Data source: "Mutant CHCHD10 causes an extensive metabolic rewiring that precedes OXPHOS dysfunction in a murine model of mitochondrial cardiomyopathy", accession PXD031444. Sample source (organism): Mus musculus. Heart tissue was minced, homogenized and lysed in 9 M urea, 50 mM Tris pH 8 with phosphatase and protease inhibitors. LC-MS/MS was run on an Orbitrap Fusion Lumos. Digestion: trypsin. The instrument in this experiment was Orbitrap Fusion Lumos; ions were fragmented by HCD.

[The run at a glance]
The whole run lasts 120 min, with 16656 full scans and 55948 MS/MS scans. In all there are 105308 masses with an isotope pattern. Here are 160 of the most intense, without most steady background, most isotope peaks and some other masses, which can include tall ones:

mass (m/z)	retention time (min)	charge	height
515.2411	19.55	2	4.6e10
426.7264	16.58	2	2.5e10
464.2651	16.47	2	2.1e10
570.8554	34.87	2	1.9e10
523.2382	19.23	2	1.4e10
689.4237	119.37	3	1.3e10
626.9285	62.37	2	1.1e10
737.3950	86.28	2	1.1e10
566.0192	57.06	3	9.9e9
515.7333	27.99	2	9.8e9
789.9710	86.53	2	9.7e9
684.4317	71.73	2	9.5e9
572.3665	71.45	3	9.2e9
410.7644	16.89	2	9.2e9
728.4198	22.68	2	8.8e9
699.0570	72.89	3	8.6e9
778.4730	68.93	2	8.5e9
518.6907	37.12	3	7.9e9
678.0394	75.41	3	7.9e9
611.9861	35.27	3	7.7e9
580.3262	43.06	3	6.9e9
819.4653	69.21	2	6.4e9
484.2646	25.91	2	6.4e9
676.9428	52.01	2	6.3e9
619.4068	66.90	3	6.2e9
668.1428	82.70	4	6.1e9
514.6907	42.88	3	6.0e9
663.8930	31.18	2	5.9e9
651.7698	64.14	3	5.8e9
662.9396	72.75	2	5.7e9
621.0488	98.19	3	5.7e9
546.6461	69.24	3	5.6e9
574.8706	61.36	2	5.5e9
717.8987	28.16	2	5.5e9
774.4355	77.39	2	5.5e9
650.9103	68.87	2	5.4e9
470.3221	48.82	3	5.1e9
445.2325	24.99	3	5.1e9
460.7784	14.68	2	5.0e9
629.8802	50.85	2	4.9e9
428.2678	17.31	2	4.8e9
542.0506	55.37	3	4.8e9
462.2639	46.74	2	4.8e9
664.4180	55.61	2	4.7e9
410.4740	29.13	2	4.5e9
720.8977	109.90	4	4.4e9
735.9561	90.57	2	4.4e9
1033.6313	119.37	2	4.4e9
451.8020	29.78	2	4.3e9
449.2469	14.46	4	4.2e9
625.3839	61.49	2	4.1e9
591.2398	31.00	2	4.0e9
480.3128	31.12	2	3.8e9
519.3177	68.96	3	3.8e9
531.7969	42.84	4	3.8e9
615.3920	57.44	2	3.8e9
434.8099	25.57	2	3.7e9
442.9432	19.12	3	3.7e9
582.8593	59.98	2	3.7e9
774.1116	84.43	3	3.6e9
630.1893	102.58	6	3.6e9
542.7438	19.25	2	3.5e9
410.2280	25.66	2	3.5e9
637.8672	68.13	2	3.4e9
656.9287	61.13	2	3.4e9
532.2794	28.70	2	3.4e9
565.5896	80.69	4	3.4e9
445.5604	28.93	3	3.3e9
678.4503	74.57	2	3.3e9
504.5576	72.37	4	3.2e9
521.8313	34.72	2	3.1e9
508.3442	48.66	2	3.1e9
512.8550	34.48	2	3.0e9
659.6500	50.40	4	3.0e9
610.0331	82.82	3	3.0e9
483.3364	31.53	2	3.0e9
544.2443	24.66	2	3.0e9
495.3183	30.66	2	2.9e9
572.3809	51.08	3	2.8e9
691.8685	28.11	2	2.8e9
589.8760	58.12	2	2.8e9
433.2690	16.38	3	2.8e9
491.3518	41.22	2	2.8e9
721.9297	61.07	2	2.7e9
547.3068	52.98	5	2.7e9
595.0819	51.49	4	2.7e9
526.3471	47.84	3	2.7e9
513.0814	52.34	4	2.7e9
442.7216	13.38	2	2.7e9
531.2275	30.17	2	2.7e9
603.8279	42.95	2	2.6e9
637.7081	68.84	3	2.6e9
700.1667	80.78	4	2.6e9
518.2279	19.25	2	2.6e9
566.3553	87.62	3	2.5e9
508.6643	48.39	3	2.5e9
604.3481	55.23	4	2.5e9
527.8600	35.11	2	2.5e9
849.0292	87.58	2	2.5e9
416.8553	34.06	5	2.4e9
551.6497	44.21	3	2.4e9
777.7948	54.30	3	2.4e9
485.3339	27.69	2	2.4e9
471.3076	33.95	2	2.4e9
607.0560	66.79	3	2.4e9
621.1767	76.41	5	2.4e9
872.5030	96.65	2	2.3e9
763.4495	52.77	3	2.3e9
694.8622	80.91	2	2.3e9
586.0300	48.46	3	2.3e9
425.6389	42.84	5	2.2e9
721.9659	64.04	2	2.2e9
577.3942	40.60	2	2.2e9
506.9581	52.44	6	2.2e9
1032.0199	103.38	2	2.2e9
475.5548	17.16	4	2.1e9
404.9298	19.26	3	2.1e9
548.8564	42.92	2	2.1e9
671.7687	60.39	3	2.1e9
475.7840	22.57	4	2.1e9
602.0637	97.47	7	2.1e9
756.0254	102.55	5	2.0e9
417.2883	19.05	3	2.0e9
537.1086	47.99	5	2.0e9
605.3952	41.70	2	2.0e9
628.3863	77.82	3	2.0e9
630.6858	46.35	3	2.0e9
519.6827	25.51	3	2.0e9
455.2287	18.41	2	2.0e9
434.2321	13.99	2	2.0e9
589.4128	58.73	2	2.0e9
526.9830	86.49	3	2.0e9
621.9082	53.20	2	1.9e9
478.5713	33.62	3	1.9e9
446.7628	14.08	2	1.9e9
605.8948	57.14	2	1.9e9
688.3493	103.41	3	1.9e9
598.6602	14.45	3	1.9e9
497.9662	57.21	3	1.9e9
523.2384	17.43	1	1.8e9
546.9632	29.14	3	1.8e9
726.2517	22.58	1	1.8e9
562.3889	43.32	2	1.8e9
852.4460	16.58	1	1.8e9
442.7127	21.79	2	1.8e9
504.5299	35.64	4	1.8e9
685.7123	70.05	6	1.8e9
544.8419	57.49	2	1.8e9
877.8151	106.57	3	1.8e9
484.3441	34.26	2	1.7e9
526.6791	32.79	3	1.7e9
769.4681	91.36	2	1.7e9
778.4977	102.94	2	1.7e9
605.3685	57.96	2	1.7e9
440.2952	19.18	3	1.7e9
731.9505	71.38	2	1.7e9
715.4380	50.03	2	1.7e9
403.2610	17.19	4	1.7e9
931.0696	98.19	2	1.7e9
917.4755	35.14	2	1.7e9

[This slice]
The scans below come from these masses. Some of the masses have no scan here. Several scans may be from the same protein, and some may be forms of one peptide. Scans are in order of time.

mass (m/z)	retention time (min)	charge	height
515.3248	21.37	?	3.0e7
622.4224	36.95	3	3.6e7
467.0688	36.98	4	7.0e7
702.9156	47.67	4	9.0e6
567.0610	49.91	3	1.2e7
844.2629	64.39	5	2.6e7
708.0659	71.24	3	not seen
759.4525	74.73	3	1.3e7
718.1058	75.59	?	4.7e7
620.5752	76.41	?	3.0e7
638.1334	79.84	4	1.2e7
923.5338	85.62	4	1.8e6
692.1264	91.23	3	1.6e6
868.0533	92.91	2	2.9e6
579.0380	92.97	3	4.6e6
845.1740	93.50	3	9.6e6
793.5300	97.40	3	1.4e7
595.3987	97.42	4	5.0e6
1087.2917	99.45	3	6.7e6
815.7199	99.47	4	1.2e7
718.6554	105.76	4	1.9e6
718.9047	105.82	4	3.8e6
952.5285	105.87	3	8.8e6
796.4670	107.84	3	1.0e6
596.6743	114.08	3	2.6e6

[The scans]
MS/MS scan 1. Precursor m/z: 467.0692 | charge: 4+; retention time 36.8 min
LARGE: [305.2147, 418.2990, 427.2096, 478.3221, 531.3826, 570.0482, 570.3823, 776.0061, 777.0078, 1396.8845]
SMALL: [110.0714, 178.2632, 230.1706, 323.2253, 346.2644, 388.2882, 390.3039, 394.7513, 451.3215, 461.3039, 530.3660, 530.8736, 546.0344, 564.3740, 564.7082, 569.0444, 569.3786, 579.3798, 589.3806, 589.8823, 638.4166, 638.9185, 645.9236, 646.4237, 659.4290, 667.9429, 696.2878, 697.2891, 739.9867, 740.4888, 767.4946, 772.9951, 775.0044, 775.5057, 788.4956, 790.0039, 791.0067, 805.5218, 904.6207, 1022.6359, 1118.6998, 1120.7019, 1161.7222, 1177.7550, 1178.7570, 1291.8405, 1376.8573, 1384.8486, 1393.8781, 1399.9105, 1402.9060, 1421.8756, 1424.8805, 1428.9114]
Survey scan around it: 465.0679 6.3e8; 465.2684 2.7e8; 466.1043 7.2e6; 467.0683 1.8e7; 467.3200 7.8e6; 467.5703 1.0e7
Matched peaks: y1 at 451.3215; y4 at 805.5218; y6^2 at 667.9429; b1 at 418.2990; b2 at 531.3826; b4^2 at 530.8736; y4-NH3 at 788.4956; y4-NH3^2 at 394.7513; y6-NH3^2 at 659.4290; a1 at 390.3039; intact tag at 305.2147
Leading candidate: (+304.21)-ILPK(+304.21)PTRK(+304.21)
Estimated confidence: 95%

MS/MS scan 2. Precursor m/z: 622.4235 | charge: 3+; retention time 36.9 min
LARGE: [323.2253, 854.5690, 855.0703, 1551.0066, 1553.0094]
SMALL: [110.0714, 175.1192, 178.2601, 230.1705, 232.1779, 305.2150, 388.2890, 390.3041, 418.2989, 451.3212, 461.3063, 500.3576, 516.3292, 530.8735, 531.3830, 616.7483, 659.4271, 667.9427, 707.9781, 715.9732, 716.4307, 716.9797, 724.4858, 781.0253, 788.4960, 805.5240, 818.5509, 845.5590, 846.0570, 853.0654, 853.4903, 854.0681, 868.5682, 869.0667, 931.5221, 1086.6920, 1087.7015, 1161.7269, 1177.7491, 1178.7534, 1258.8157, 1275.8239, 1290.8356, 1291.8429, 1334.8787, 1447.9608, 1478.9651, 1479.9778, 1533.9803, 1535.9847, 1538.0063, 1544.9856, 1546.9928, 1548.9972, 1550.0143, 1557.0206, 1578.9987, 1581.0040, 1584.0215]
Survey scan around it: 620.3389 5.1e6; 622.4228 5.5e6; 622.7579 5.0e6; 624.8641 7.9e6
The same neutral mass as scan 1, in a different charge state and at about the same time. Shared peaks include scan 1's b1, b2, b4^2, y1, y4 and y6^2.
Matched peaks: y1 at 451.3212; y4 at 805.5240; y6 at 1334.8787; y6^2 at 667.9427; y7 at 1447.9608; y7^2 at 724.4858; b1 at 418.2989; b2 at 531.3830; b4^2 at 530.8735; b7^2 at 707.9781; y4-NH3 at 788.4960; y6-NH3^2 at 659.4271; y7-NH3^2 at 715.9732; a1 at 390.3041; prec-NH3^3 at 616.7483; intact tag at 305.2150
Leading candidate: (+304.21)-ILPK(+304.21)PTRK(+304.21)
Estimated confidence: 98%

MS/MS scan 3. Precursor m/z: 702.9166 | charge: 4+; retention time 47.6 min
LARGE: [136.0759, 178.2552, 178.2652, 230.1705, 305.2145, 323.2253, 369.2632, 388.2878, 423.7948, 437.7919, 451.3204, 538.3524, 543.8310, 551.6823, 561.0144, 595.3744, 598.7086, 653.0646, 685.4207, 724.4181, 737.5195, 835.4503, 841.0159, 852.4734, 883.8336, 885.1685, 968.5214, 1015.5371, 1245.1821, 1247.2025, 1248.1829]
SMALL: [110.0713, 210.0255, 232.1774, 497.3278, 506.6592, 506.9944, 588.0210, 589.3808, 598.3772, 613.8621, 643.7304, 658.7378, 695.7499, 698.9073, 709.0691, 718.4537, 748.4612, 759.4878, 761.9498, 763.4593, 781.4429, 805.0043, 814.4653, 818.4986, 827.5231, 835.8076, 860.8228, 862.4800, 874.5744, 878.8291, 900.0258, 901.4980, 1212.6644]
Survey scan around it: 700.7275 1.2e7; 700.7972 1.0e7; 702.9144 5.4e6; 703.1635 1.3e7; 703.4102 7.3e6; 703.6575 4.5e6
Matched peaks: y1 at 451.3204; y2 at 538.3524; y3 at 595.3744; y4 at 724.4181; y5 at 852.4734; y6 at 1015.5371; b1 at 737.5195; b1^2 at 369.2632; b6^2 at 759.4878; b6^3 at 506.6592; b7^2 at 841.0159; b7^3 at 561.0144; b8^3 at 598.7086; b9^3 at 653.0646; b10^3 at 695.7499; y5-NH3 at 835.4503; imm(Y) at 136.0759; intact tag at 305.2145; b6^3 M+1 at 506.9944
Leading candidate: (+304.21)-K(+304.21)SGK(+304.21)GFYIYQEGSK(+304.21)
Estimated confidence: 99%

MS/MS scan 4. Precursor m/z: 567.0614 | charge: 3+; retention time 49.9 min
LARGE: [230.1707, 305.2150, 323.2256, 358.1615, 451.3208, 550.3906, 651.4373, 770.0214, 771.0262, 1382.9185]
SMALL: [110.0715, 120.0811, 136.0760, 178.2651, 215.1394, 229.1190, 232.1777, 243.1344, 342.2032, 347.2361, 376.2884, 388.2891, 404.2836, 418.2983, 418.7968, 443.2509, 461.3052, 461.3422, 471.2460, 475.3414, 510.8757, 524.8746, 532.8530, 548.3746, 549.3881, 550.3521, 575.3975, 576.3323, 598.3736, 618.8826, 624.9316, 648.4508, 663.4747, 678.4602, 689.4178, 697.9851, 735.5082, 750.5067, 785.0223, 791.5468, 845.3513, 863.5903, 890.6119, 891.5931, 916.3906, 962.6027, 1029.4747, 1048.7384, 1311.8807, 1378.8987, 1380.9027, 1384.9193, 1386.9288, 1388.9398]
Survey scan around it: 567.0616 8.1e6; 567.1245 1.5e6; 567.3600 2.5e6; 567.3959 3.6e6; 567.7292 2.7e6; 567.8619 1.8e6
Matched peaks: y1 at 451.3208; y2 at 550.3906; y3 at 651.4373; y4 at 750.5067; y5 at 863.5903; y6^2 at 648.4508; b1 at 404.2836; b2^2 at 418.7968; b3^2 at 475.3414; b4 at 1048.7384; b4^2 at 524.8746; b5^2 at 575.3975; b6^2 at 624.9316; a1 at 376.2884; intact tag at 305.2150
Leading candidate: (+304.21)-VK(+304.21)IVTVK(+304.21)
Estimated confidence: 99%

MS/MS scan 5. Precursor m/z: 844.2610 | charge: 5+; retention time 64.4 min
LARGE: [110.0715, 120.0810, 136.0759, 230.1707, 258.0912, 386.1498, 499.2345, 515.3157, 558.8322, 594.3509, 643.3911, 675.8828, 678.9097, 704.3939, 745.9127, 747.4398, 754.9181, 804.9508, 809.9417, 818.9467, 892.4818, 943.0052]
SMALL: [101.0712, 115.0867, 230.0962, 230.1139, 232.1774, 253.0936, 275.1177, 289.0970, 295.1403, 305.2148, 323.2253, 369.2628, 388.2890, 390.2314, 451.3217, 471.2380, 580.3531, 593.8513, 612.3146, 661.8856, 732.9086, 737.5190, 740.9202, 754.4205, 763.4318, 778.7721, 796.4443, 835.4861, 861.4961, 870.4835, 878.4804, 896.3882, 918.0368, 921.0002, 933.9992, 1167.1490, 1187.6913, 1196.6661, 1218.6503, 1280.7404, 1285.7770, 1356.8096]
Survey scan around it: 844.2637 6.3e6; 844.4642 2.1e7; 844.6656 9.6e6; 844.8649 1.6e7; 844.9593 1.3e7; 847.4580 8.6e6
Matched peaks: y1 at 451.3217; y6 at 1285.7770; y6^2 at 643.3911; y7 at 1356.8096; y7^2 at 678.9097; y8^2 at 747.4398; y9^2 at 804.9508; y10^2 at 861.4961; y11^2 at 918.0368; y15^2 at 1167.1490; b1 at 737.5190; b1^2 at 369.2628; b3^2 at 515.3157; b4^2 at 558.8322; b5 at 1187.6913; b5^2 at 594.3509; b6^2 at 675.8828; b7^2 at 704.3939; b8^2 at 754.9181; b9^2 at 818.9467; b10^2 at 892.4818; b11^2 at 943.0052; y9-NH3^2 at 796.4443; b8-H2O^2 at 745.9127; b9-H2O^2 at 809.9417; b11-H2O^2 at 933.9992; internal-PC(+57.02)-CO at 230.0962; internal-TQ at 230.1139; internal-DH at 253.0936; internal-PC(+57.02) at 258.0912; internal-C(+57.02)Q at 289.0970; internal-PC(+57.02)Q at 386.1498; internal-PC(+57.02)QL at 499.2345; internal-PC(+57.02)QLL at 612.3146; imm(Q) at 101.0712; imm(H) at 110.0715; imm(F) at 120.0810; imm(Y) at 136.0759; intact tag at 305.2148
Leading candidate: (+304.21)-K(+304.21)YESAYGTQFTPC(+57.02)QLLLDHANNSSK(+304.21)K(+304.21)
Estimated confidence: 99%

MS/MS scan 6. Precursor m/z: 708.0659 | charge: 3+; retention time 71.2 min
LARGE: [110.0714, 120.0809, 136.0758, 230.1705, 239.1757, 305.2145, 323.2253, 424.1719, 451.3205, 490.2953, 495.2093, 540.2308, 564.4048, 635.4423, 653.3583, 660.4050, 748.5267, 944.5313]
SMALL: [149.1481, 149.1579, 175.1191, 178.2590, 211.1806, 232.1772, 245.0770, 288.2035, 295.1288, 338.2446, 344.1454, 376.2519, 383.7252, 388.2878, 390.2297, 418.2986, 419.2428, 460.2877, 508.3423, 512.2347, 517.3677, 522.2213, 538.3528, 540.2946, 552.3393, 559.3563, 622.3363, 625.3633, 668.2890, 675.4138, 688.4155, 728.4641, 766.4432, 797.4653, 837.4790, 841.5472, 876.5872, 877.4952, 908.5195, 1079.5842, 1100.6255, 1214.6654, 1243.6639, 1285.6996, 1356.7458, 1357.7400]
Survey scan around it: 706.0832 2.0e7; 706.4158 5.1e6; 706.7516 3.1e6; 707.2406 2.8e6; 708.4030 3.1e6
Matched peaks: y1 at 175.1191; y2 at 288.2035; y4 at 460.2877; y5 at 559.3563; y6 at 660.4050; y7 at 797.4653; y8 at 944.5313; y10 at 1100.6255; y11 at 1214.6654; y12 at 1285.6996; y13 at 1356.7458; b1 at 376.2519; b2 at 490.2953; b3 at 653.3583; b4 at 766.4432; b5 at 837.4790; b6 at 908.5195; b8 at 1079.5842; y7-H2O^2 at 390.2297; a3 at 625.3633; imm(H) at 110.0714; imm(F) at 120.0809; imm(Y) at 136.0758; intact tag at 305.2145; y13 M+1 at 1357.7400
Leading candidate: (+304.21)-ANYIAANGVFHTVTALR
Estimated confidence: 99%

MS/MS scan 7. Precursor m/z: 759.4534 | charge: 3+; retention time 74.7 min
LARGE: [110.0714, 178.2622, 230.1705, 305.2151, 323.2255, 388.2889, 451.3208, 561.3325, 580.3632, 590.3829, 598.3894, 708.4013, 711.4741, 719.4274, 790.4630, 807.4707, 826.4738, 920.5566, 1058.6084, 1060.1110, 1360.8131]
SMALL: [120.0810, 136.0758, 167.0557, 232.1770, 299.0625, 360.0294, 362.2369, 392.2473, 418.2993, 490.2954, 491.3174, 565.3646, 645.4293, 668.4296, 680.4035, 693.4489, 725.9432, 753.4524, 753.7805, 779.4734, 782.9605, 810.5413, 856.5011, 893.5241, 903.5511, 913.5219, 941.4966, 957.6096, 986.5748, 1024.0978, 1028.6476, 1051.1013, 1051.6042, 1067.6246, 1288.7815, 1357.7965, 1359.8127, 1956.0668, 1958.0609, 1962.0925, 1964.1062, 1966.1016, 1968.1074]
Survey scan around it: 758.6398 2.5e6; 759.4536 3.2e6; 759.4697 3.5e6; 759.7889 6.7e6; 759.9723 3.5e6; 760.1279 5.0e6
Matched peaks: y1 at 451.3208; y2 at 565.3646; y4 at 826.4738; y5 at 941.4966; y8^2 at 779.4734; y10^2 at 893.5241; b1 at 392.2473; b2 at 491.3174; b3 at 590.3829; b4 at 719.4274; b5 at 790.4630; b6 at 903.5511; b7^2 at 668.4296; b8^2 at 725.9432; b9^2 at 782.9605; b10^2 at 856.5011; b11^2 at 913.5219; prec-H2O^3 at 753.4524; prec-NH3^3 at 753.7805; imm(F) at 120.0810; intact tag at 305.2151
Leading candidate: (+304.21)-SVVEALK(+304.21)DNFNK(+304.21)
Estimated confidence: 99%

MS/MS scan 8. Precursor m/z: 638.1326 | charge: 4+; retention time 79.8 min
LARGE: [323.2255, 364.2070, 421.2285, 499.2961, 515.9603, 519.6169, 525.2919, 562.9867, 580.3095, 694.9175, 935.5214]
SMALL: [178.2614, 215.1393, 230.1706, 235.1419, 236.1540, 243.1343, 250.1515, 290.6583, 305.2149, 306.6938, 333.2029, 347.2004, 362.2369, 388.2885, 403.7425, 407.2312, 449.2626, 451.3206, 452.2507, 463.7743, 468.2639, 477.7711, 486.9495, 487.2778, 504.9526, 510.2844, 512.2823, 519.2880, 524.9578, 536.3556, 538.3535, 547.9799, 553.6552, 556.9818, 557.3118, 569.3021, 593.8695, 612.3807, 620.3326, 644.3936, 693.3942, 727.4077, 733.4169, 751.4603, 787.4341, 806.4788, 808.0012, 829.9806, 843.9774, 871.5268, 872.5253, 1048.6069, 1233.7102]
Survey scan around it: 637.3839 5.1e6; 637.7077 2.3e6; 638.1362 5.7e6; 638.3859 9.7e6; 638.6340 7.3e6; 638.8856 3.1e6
Matched peaks: y1 at 451.3206; y2 at 538.3535; y4^2 at 536.3556; y5^2 at 593.8695; y6^2 at 644.3936; y7^2 at 694.9175; y8^2 at 751.4603; y9^2 at 808.0012; y10^2 at 872.5253; b1 at 452.2507; b2 at 580.3095; b3 at 693.3942; b4 at 806.4788; b5 at 935.5214; b6 at 1048.6069; b5-CH4SO at 871.5268; intact tag at 305.2149
Leading candidate: (+304.21)-M(+15.99)QLLEIITTDK(+304.21)TSK(+304.21)
Estimated confidence: 99%

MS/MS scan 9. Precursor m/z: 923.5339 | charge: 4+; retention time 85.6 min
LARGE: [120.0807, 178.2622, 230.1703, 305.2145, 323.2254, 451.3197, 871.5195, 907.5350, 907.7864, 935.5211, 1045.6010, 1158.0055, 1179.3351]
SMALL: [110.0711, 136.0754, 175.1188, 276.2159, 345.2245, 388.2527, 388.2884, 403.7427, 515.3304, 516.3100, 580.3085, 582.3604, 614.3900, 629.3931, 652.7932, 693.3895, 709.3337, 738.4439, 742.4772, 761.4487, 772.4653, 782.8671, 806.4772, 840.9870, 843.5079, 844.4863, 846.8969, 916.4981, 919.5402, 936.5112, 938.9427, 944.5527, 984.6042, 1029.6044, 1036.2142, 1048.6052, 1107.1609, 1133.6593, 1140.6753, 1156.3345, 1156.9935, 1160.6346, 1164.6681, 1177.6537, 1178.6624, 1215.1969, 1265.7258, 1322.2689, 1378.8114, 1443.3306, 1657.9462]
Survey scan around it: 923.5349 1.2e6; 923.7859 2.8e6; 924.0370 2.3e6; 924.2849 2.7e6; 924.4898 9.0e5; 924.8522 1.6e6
Against scan 8, the neutral mass is about 1141.61 Da heavier. Shared peaks include that scan's b2, b3, b4, b5 and b6. Moved by the same mass, divided by the ion's charge: scan 8's y4^2 to 1107.1609 (y16^2 here), y5^2 to 1164.6681 (y17^2 here), y6^2 to 1215.1969 (y18^2 here), y7^2 to 1265.7258 (y19^2 here), y8^2 to 1322.2689 (y20^2 here).
Matched peaks: y1 at 175.1188; y3 at 345.2245; y5 at 515.3304; y8 at 772.4653; y9 at 843.5079; y10 at 944.5527; y11 at 1045.6010; y12 at 1160.6346; y16^2 at 1107.1609; y16^3 at 738.4439; y17^2 at 1164.6681; y18^2 at 1215.1969; y19^2 at 1265.7258; y20^2 at 1322.2689; y21^2 at 1378.8114; y21^3 at 919.5402; y22^2 at 1443.3306; b2 at 580.3085; b3 at 693.3895; b4 at 806.4772; b5 at 935.5211; b6 at 1048.6052; b2-CH4SO at 516.3100; b3-CH4SO at 629.3931; b4-CH4SO at 742.4772; b5-CH4SO at 871.5195; b6-CH4SO at 984.6042; prec-CH4SO^4 at 907.5350; intact tag at 305.2145; prec-CH4SO^4 M+1 at 907.7864
Leading candidate: (+304.21)-M(+15.99)QLLEIITTDK(+304.21)TSK(+304.21)DTTASAVAVGLR
Estimated confidence: 99%

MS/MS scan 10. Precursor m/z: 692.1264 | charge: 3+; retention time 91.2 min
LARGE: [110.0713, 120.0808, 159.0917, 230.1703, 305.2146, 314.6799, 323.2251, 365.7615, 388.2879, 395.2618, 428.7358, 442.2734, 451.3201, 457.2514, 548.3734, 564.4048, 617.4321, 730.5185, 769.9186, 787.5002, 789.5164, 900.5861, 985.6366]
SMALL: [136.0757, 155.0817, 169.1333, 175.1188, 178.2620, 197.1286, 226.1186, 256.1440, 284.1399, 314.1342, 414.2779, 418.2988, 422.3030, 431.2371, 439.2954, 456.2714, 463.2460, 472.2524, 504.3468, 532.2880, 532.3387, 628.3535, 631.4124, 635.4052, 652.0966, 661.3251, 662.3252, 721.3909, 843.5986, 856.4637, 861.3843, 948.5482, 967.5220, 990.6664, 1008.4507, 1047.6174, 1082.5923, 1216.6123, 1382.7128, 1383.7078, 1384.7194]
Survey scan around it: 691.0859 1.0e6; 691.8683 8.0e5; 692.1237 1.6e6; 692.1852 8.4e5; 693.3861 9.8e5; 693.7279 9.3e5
Matched peaks: y1 at 451.3201; y2 at 564.4048; y4 at 789.5164; y4^2 at 395.2618; y6 at 985.6366; b2 at 504.3468; b3 at 617.4321; b4 at 730.5185; b4^2 at 365.7615; b5 at 843.5986; b5^2 at 422.3030; b6 at 990.6664; imm(F) at 120.0808; intact tag at 305.2146
Leading candidate: K(+304.21)AIIIFVPVPQLK(+304.21)
Estimated confidence: 98%

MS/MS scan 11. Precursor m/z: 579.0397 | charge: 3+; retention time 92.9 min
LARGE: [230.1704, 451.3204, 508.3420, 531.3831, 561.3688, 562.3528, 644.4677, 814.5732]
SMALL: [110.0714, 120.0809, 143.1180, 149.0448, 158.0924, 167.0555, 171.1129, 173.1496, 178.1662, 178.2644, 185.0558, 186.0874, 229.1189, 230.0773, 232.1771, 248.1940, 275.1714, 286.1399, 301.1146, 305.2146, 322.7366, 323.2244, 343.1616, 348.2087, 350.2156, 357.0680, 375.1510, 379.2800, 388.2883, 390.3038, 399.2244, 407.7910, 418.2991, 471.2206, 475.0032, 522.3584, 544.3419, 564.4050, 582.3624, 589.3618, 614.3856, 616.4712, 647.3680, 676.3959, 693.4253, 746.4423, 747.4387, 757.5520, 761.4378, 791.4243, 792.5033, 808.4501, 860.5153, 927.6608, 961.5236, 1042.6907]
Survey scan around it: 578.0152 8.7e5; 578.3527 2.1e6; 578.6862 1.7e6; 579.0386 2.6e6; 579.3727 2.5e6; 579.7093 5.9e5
Matched peaks: y1 at 451.3204; y2 at 508.3420; y4 at 693.4253; y5 at 808.4501; b1 at 418.2991; b2 at 531.3831; b3 at 644.4677; b4 at 757.5520; b5 at 814.5732; b6 at 927.6608; b7 at 1042.6907; y3-H2O at 561.3688; y3-NH3 at 562.3528; y4-NH3 at 676.3959; y5-NH3 at 791.4243; y7-NH3 at 961.5236; a1 at 390.3038; a3 at 616.4712; internal-LG-CO at 143.1180; internal-NA-CO at 158.0924; internal-LG at 171.1129; internal-NA at 186.0874; internal-LD at 229.1189; internal-DN at 230.0773; internal-GLD at 286.1399; internal-DNA at 301.1146; internal-LDN at 343.1616; internal-LGLD at 399.2244; intact tag at 305.2146
Leading candidate: (+304.21)-ILLLGLDNAGK(+304.21)
Estimated confidence: 90%
Other candidates: (+304.21)-ILILGLDNAGK(+304.21) [10%]
These differ only by I and L, which have the same mass.

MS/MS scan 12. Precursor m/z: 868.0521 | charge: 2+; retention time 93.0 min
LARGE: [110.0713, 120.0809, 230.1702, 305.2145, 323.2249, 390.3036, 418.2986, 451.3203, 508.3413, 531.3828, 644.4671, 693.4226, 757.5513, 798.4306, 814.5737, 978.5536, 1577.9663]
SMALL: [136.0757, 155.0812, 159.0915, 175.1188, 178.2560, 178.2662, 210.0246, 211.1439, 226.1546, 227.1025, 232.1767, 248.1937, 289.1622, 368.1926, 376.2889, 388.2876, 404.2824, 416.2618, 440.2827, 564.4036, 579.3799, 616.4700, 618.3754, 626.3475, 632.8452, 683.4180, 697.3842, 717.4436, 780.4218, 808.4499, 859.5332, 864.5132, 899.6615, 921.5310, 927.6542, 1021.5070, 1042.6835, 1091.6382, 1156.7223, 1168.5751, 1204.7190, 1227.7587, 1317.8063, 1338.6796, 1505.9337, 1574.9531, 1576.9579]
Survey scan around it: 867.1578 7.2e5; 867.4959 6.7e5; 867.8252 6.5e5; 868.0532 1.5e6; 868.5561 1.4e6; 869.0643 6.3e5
Same neutral mass as scan 11, at another charge and at about the same time. Recurring here: that scan's b4, b5, b6, b7, y1, y2, y4 and y5.
Matched peaks: y1 at 451.3203; y2 at 508.3413; y3 at 579.3799; y4 at 693.4226; y5 at 808.4499; y6 at 921.5310; y7 at 978.5536; y8 at 1091.6382; y9 at 1204.7190; y10 at 1317.8063; b1 at 418.2986; b2 at 531.3828; b3 at 644.4671; b4 at 757.5513; b5 at 814.5737; b6 at 927.6542; b7 at 1042.6835; b8 at 1156.7223; b9 at 1227.7587; a1 at 390.3036; a3 at 616.4700; a6 at 899.6615; prec-NH3^2 at 859.5332; intact tag at 305.2145
Leading candidate: (+304.21)-ILLLGLDNAGK(+304.21)
Estimated confidence: 90%
Other candidates: (+304.21)-ILILGLDNAGK(+304.21) [10%]
These differ only by I and L, which have the same mass.

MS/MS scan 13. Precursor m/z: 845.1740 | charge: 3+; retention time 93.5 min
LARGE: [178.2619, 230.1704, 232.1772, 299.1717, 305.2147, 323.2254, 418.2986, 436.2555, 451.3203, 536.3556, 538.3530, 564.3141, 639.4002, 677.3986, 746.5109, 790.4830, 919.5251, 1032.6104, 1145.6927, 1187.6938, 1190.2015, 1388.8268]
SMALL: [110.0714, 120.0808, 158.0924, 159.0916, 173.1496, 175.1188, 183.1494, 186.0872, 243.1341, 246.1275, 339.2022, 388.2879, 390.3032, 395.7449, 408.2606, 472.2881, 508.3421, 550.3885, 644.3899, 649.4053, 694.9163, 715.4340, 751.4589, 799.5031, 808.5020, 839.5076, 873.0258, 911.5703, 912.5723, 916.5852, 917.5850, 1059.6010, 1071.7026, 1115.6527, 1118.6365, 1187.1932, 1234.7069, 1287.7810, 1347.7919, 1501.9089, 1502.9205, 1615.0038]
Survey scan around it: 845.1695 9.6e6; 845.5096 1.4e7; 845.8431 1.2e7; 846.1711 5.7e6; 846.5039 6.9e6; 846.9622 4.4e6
Relative to scan 8, this peptide measures about 16.00 Da lighter. Shared peaks include that scan's y1, y2, y4^2, y6^2, y7^2 and y8^2. Moved by the same mass: scan 8's b1 to 436.2555, b2 to 564.3141, b3 to 677.3986, b4 to 790.4830, b5 to 919.5251.
Matched peaks: y1 at 451.3203; y2 at 538.3530; y3 at 639.4002; y4 at 1071.7026; y4^2 at 536.3556; y6 at 1287.7810; y6^2 at 644.3899; y7 at 1388.8268; y7^2 at 694.9163; y8 at 1501.9089; y8^2 at 751.4589; y9 at 1615.0038; b1 at 436.2555; b2 at 564.3141; b3 at 677.3986; b4 at 790.4830; b5 at 919.5251; b6 at 1032.6104; b7 at 1145.6927; b9 at 1347.7919; a1 at 408.2606; a3 at 649.4053; prec-NH3^3 at 839.5076; internal-LE at 243.1341; intact tag at 305.2147; y8 M+1 at 1502.9205
Leading candidate: (+304.21)-MQLLEIITTDK(+304.21)TSK(+304.21)
Estimated confidence: 99%

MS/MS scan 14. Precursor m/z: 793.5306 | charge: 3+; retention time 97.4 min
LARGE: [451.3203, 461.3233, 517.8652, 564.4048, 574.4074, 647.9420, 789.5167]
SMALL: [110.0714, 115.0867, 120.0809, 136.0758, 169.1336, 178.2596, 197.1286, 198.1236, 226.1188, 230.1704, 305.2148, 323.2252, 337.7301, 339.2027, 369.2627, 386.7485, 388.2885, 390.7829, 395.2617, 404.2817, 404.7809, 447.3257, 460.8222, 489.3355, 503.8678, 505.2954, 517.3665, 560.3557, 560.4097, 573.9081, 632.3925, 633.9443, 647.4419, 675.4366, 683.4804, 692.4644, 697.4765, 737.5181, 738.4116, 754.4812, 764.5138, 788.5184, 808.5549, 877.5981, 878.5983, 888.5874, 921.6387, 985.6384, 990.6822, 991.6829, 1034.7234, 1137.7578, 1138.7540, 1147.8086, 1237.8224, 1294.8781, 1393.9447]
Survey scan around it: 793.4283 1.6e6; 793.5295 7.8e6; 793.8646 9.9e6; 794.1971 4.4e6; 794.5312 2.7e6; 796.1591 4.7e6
Against scan 10, the neutral mass is about 304.21 Da heavier. Recurring here: scan 10's y1, y2, y4, y4^2 and y6. Shifted by that mass, divided by the ion's charge: scan 10's b2 to 808.5549, b3 to 921.6387, b4 to 1034.7234, b4^2 to 517.8652, b5 to 1147.8086.
Matched peaks: y1 at 451.3203; y2 at 564.4048; y3 at 692.4644; y4 at 789.5167; y4^2 at 395.2617; y5 at 888.5874; y6 at 985.6384; b1 at 737.5181; b1^2 at 369.2627; b2 at 808.5549; b2^2 at 404.7809; b3 at 921.6387; b3^2 at 461.3233; b4 at 1034.7234; b4^2 at 517.8652; b5 at 1147.8086; b5^2 at 574.4074; b6 at 1294.8781; b6^2 at 647.9420; b7 at 1393.9447; b7^2 at 697.4765; y3-NH3 at 675.4366; y4-NH3^2 at 386.7485; internal-VP-CO at 169.1336; internal-VP at 197.1286; internal-PQ-CO at 198.1236; internal-PQ at 226.1188; internal-PQL at 339.2027; imm(F) at 120.0809; intact tag at 305.2148
Leading candidate: (+304.21)-K(+304.21)AIIIFVPVPQLK(+304.21)
Estimated confidence: 99%

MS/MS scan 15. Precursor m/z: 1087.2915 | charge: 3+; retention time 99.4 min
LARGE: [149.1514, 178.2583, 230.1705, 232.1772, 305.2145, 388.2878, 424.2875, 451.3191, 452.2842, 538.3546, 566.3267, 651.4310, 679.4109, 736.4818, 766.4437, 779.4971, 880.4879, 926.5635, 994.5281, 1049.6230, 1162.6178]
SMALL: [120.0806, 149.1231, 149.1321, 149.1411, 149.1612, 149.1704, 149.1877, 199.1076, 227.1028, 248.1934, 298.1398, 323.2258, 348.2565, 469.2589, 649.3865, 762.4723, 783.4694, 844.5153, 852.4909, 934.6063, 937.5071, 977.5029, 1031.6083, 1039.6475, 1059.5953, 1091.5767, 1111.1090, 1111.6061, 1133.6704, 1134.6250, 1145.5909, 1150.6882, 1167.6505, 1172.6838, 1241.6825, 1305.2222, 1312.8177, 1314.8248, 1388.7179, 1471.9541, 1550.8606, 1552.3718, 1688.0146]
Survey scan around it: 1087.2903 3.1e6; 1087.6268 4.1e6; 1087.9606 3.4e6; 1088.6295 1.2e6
Matched peaks: y1 at 451.3191; y2 at 538.3546; y3 at 651.4310; y4 at 779.4971; y5 at 926.5635; y6 at 1039.6475; y7 at 1471.9541; y7^2 at 736.4818; y9 at 1688.0146; y9^2 at 844.5153; y13^2 at 1049.6230; y15^2 at 1133.6704; b1 at 452.2842; b2 at 566.3267; b3 at 679.4109; b4 at 766.4437; b5 at 880.4879; b6 at 937.5071; b7 at 994.5281; b8 at 1091.5767; b9 at 1162.6178; b11 at 1388.7179; b16^2 at 1111.1090; b17^2 at 1167.6505; b19^2 at 1305.2222; y4-NH3 at 762.4723; b7-NH3 at 977.5029; b9-NH3 at 1145.5909; a1 at 424.2875; a5 at 852.4909; a9 at 1134.6250; internal-PE-CO at 199.1076; internal-PE at 227.1028; internal-APE at 298.1398; internal-TDK(+304.21) at 649.3865; imm(F) at 120.0806; intact tag at 305.2145; b16^2 M+1 at 1111.6061
Leading candidate: (+304.21)-FNISNGGPAPEAITDK(+304.21)IFQISK(+304.21)
Estimated confidence: 99%

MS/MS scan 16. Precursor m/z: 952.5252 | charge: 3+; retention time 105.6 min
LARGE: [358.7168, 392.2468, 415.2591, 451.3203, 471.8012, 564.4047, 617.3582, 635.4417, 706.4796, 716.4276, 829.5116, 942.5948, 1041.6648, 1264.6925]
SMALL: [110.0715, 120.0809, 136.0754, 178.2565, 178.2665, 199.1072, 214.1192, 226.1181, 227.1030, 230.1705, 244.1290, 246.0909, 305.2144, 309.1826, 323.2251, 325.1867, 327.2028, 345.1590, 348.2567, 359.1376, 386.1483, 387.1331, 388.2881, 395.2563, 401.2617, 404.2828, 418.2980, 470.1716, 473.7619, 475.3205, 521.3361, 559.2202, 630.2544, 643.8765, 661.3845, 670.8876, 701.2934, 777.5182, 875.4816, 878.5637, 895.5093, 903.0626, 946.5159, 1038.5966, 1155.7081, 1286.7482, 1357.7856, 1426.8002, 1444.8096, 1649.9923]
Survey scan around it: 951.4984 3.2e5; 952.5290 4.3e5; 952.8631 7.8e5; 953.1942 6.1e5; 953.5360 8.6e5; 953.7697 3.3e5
Matched peaks: y1 at 451.3203; y2 at 564.4047; y3 at 635.4417; y4 at 706.4796; y5 at 777.5182; y6 at 878.5637; y7 at 1038.5966; y9 at 1264.6925; b1 at 392.2468; b3 at 617.3582; b4 at 716.4276; b5 at 829.5116; b6 at 942.5948; b7 at 1041.6648; b8 at 1155.7081; b9 at 1286.7482; b10 at 1357.7856; b11 at 1444.8096; b11-H2O at 1426.8002; prec-H2O^3 at 946.5159; internal-PE-CO at 199.1072; internal-VN at 214.1192; internal-PQ at 226.1181; internal-PE at 227.1030; internal-TAA at 244.1290; internal-NM at 246.0909; internal-PQV at 325.1867; internal-LVN at 327.2028; internal-VNM at 345.1590; internal-PEC(+57.02) at 387.1331; internal-PEC(+57.02)TA at 559.2202; internal-PEC(+57.02)TAA at 630.2544; imm(F) at 120.0809; intact tag at 305.2144
Leading candidate: (+304.21)-SPQVILVNMASFPEC(+57.02)TAAAIK(+304.21)
Estimated confidence: 99%

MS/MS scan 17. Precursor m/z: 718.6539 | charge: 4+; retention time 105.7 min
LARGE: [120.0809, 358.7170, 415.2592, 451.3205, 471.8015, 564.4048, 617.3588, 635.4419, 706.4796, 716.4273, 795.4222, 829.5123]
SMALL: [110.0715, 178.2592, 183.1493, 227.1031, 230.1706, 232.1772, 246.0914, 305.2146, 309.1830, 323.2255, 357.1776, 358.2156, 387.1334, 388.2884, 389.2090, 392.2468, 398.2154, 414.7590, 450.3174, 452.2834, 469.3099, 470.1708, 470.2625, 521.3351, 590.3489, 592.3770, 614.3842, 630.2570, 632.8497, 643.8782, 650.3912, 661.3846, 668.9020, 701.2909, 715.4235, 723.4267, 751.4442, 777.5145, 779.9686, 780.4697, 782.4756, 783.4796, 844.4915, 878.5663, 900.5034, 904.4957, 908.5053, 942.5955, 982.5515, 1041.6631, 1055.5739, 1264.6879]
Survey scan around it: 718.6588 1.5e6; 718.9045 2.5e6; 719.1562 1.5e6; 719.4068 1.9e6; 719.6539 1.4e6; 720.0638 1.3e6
Relative to scan 16, this peptide measures about 16.03 Da heavier. The peaks in common include that scan's b7, y1, y2, y3, y4, y5, y6 and y9.
Matched peaks: y1 at 451.3205; y2 at 564.4048; y3 at 635.4419; y4 at 706.4796; y5 at 777.5145; y6 at 878.5663; y9 at 1264.6879; y9^2 at 632.8497; b1 at 392.2468; b3 at 617.3588; b4 at 716.4273; b5 at 829.5123; b6 at 942.5955; b7 at 1041.6631; internal-PE at 227.1031; internal-PEC(+57.02) at 387.1334; internal-PEC(+57.02)TAA at 630.2570; imm(F) at 120.0809; intact tag at 305.2146
Leading candidate: (+304.21)-SPQVILVNM(+15.99)ASFPEC(+57.02)TAAAIK(+304.21)
Estimated confidence: 85%

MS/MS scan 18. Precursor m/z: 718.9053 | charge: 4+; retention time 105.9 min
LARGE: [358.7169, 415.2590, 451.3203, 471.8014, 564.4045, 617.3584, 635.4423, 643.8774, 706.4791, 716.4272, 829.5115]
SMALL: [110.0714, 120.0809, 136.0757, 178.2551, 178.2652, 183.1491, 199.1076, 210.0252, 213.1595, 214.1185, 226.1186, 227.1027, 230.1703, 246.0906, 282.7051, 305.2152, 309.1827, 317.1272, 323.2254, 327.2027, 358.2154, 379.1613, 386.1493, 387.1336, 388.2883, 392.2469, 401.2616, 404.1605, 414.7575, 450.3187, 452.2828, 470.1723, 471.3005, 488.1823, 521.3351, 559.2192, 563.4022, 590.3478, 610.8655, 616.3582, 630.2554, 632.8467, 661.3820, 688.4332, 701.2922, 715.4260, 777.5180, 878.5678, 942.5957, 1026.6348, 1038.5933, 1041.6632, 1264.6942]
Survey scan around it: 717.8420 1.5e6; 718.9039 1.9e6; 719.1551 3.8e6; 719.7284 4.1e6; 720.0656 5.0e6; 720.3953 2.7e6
Matched peaks: y1 at 451.3203; y2 at 564.4045; y2^2 at 282.7051; y3 at 635.4423; y4 at 706.4791; y5 at 777.5180; y6 at 878.5678; y7 at 1038.5933; y9 at 1264.6942; y9^2 at 632.8467; b1 at 392.2469; b3 at 617.3584; b4 at 716.4272; b5 at 829.5115; b6 at 942.5957; b7 at 1041.6632; a4 at 688.4332; internal-PE-CO at 199.1076; internal-VI at 213.1595; internal-VN at 214.1185; internal-PQ at 226.1186; internal-PE at 227.1027; internal-LVN at 327.2027; internal-PEC(+57.02) at 387.1336; internal-C(+57.02)TAA at 404.1605; internal-PEC(+57.02)T at 488.1823; internal-PEC(+57.02)TA at 559.2192; internal-PEC(+57.02)TAA at 630.2554; imm(F) at 120.0809; intact tag at 305.2152
Leading candidate: (+304.21)-SPQVILVNM(+15.99)ASFPEC(+57.02)TAAAIK(+304.21) via the M+1 peak
Estimated confidence: 80%
Other candidates: (+304.21)-SPQVILVN(+0.98)M(+15.99)ASFPEC(+57.02)TAAAIK(+304.21) [5%]
The extra dalton could be deamidation or an isotope peak.

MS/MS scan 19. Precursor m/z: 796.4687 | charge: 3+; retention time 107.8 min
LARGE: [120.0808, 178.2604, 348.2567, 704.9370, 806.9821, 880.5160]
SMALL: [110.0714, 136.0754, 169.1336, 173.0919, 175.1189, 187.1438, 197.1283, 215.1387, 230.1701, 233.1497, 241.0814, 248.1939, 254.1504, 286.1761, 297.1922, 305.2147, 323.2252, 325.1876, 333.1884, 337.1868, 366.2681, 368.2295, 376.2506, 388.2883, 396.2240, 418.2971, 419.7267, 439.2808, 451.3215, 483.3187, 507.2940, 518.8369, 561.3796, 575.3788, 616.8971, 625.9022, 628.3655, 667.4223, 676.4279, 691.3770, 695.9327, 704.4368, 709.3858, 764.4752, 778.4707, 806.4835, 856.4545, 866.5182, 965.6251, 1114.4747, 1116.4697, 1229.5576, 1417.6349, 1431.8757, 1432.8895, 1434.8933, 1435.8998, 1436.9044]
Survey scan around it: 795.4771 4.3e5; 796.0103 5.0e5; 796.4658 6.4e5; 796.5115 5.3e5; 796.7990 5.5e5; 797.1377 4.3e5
Matched peaks: y2 at 233.1497; y7 at 628.3655; b3 at 965.6251; b3^2 at 483.3187; b4^2 at 518.8369; b5^2 at 575.3788; b6^2 at 625.9022; b7^2 at 676.4279; b8^2 at 704.9370; b9^2 at 778.4707; b10^2 at 806.9821; b11^2 at 880.5160; y2-H2O at 215.1387; y3-H2O at 286.1761; b6-H2O^2 at 616.8971; b7-H2O^2 at 667.4223; b8-H2O^2 at 695.9327; internal-PV-CO at 169.1336; internal-AT at 173.0919; internal-PV at 197.1283; internal-PVG at 254.1504; internal-PVGA at 325.1876; internal-PVGAA at 396.2240; imm(F) at 120.0808; intact tag at 305.2147
Leading candidate: (+304.21)-K(+304.21)LDALTTGFGFPVGAATL
Estimated confidence: 99%

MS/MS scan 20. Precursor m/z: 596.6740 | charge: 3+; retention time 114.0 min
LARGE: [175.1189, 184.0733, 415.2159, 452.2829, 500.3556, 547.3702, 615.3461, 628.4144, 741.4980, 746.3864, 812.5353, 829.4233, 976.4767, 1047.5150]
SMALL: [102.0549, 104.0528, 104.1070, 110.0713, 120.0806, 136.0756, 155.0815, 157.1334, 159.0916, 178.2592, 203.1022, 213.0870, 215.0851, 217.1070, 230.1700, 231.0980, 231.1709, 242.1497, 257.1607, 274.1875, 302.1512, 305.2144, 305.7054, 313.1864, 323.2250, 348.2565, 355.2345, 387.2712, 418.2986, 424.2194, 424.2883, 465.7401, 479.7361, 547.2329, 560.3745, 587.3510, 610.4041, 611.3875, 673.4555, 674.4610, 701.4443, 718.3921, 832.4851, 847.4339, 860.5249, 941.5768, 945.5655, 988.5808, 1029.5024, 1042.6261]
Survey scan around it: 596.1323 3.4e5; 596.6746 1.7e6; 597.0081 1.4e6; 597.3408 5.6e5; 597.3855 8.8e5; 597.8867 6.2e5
Matched peaks: y1 at 175.1189; y2 at 274.1875; y3 at 387.2712; y4 at 500.3556; y5 at 628.4144; y6 at 741.4980; y7 at 812.5353; y8 at 941.5768; y9 at 1042.6261; b1 at 452.2829; b2 at 615.3461; b3 at 746.3864; b4 at 847.4339; b5 at 976.4767; b6 at 1047.5150; y2-NH3 at 257.1607; y5-NH3 at 611.3875; b4-H2O at 829.4233; b6-H2O at 1029.5024; a1 at 424.2883; a2 at 587.3510; a3 at 718.3921; internal-TE-CO at 203.1022; internal-TE-H2O at 213.0870; internal-TE at 231.0980; internal-IQ at 242.1497; internal-AIQ at 313.1864; internal-IQL at 355.2345; internal-TEAI at 415.2159; imm(E) at 102.0549; imm(M) at 104.0528; imm(F) at 120.0806; imm(Y) at 136.0756; intact tag at 305.2144
Leading candidate: (+304.21)-FYMTEAIQLIVR
Estimated confidence: 99%

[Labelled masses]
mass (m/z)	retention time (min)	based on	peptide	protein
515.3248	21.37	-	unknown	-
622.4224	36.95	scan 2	(+304.21)-ILPK(+304.21)PTRK(+304.21)	Rps7
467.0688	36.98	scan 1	(+304.21)-ILPK(+304.21)PTRK(+304.21)	Rps7
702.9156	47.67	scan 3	(+304.21)-K(+304.21)SGK(+304.21)GFYIYQEGSK(+304.21)	Hadha
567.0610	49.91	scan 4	(+304.21)-VK(+304.21)IVTVK(+304.21)	Pgm1
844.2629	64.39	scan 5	(+304.21)-K(+304.21)YESAYGTQFTPC(+57.02)QLLLDHANNSSK(+304.21)K(+304.21)	Hadha
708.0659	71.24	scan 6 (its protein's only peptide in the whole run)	(+304.21)-ANYIAANGVFHTVTALR	Stab1 (rests on one peptide)
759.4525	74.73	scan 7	(+304.21)-SVVEALK(+304.21)DNFNK(+304.21)	Mrrf
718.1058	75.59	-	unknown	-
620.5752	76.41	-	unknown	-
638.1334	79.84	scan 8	(+304.21)-M(+15.99)QLLEIITTDK(+304.21)TSK(+304.21)	Hadha
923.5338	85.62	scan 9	(+304.21)-M(+15.99)QLLEIITTDK(+304.21)TSK(+304.21)DTTASAVAVGLR	Hadha
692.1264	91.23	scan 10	K(+304.21)AIIIFVPVPQLK(+304.21)	Rps7
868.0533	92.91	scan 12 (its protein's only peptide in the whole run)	(+304.21)-ILLLGLDNAGK(+304.21)	Arl3 (or a close relative) (rests on one peptide)
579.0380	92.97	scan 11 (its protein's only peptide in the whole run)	(+304.21)-ILLLGLDNAGK(+304.21)	Arl3 (or a close relative) (rests on one peptide)
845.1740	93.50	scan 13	(+304.21)-MQLLEIITTDK(+304.21)TSK(+304.21)	Hadha
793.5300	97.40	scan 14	(+304.21)-K(+304.21)AIIIFVPVPQLK(+304.21)	Rps7
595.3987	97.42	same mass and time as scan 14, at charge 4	(+304.21)-K(+304.21)AIIIFVPVPQLK(+304.21)	Rps7
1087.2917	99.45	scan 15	(+304.21)-FNISNGGPAPEAITDK(+304.21)IFQISK(+304.21)	Pgm1
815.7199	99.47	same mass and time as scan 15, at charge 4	(+304.21)-FNISNGGPAPEAITDK(+304.21)IFQISK(+304.21)	Pgm1
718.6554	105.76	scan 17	(+304.21)-SPQVILVNM(+15.99)ASFPEC(+57.02)TAAAIK(+304.21)	Mrrf
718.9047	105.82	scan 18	(+304.21)-SPQVILVNM(+15.99)ASFPEC(+57.02)TAAAIK(+304.21) via the M+1 peak (uncertain)	Mrrf
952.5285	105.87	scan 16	(+304.21)-SPQVILVNMASFPEC(+57.02)TAAAIK(+304.21)	Mrrf
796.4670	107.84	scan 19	(+304.21)-K(+304.21)LDALTTGFGFPVGAATL	Hadha
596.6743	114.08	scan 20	(+304.21)-FYMTEAIQLIVR	Pgm1

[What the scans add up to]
- Scans 1, 2, 10 and 14: 2 peptides of Small ribosomal subunit protein eS7 (Rps7, P62082). These scans cover residues 58-70 and 100-107 of its 194 residues.
- Scans 3, 5, 8, 9, 13 and 19: 5 peptides of Trifunctional enzyme subunit alpha, mitochondrial (Hadha, Q8BMS1). These scans cover residues 506-531, 570-587, 631-644 and 735-760 of its 763 residues.
- Scans 4, 15 and 20: 3 peptides of Phosphoglucomutase-1 (Pgm1, Q9D0F9). These scans cover residues 2-8, 65-76 and 131-152 of its 562 residues.
- Scans 7, 16, 17 and 18: 2 peptides of Ribosome-recycling factor, mitochondrial (Mrrf, Q9D6S7). These scans cover residues 94-105 and 140-160 of its 262 residues.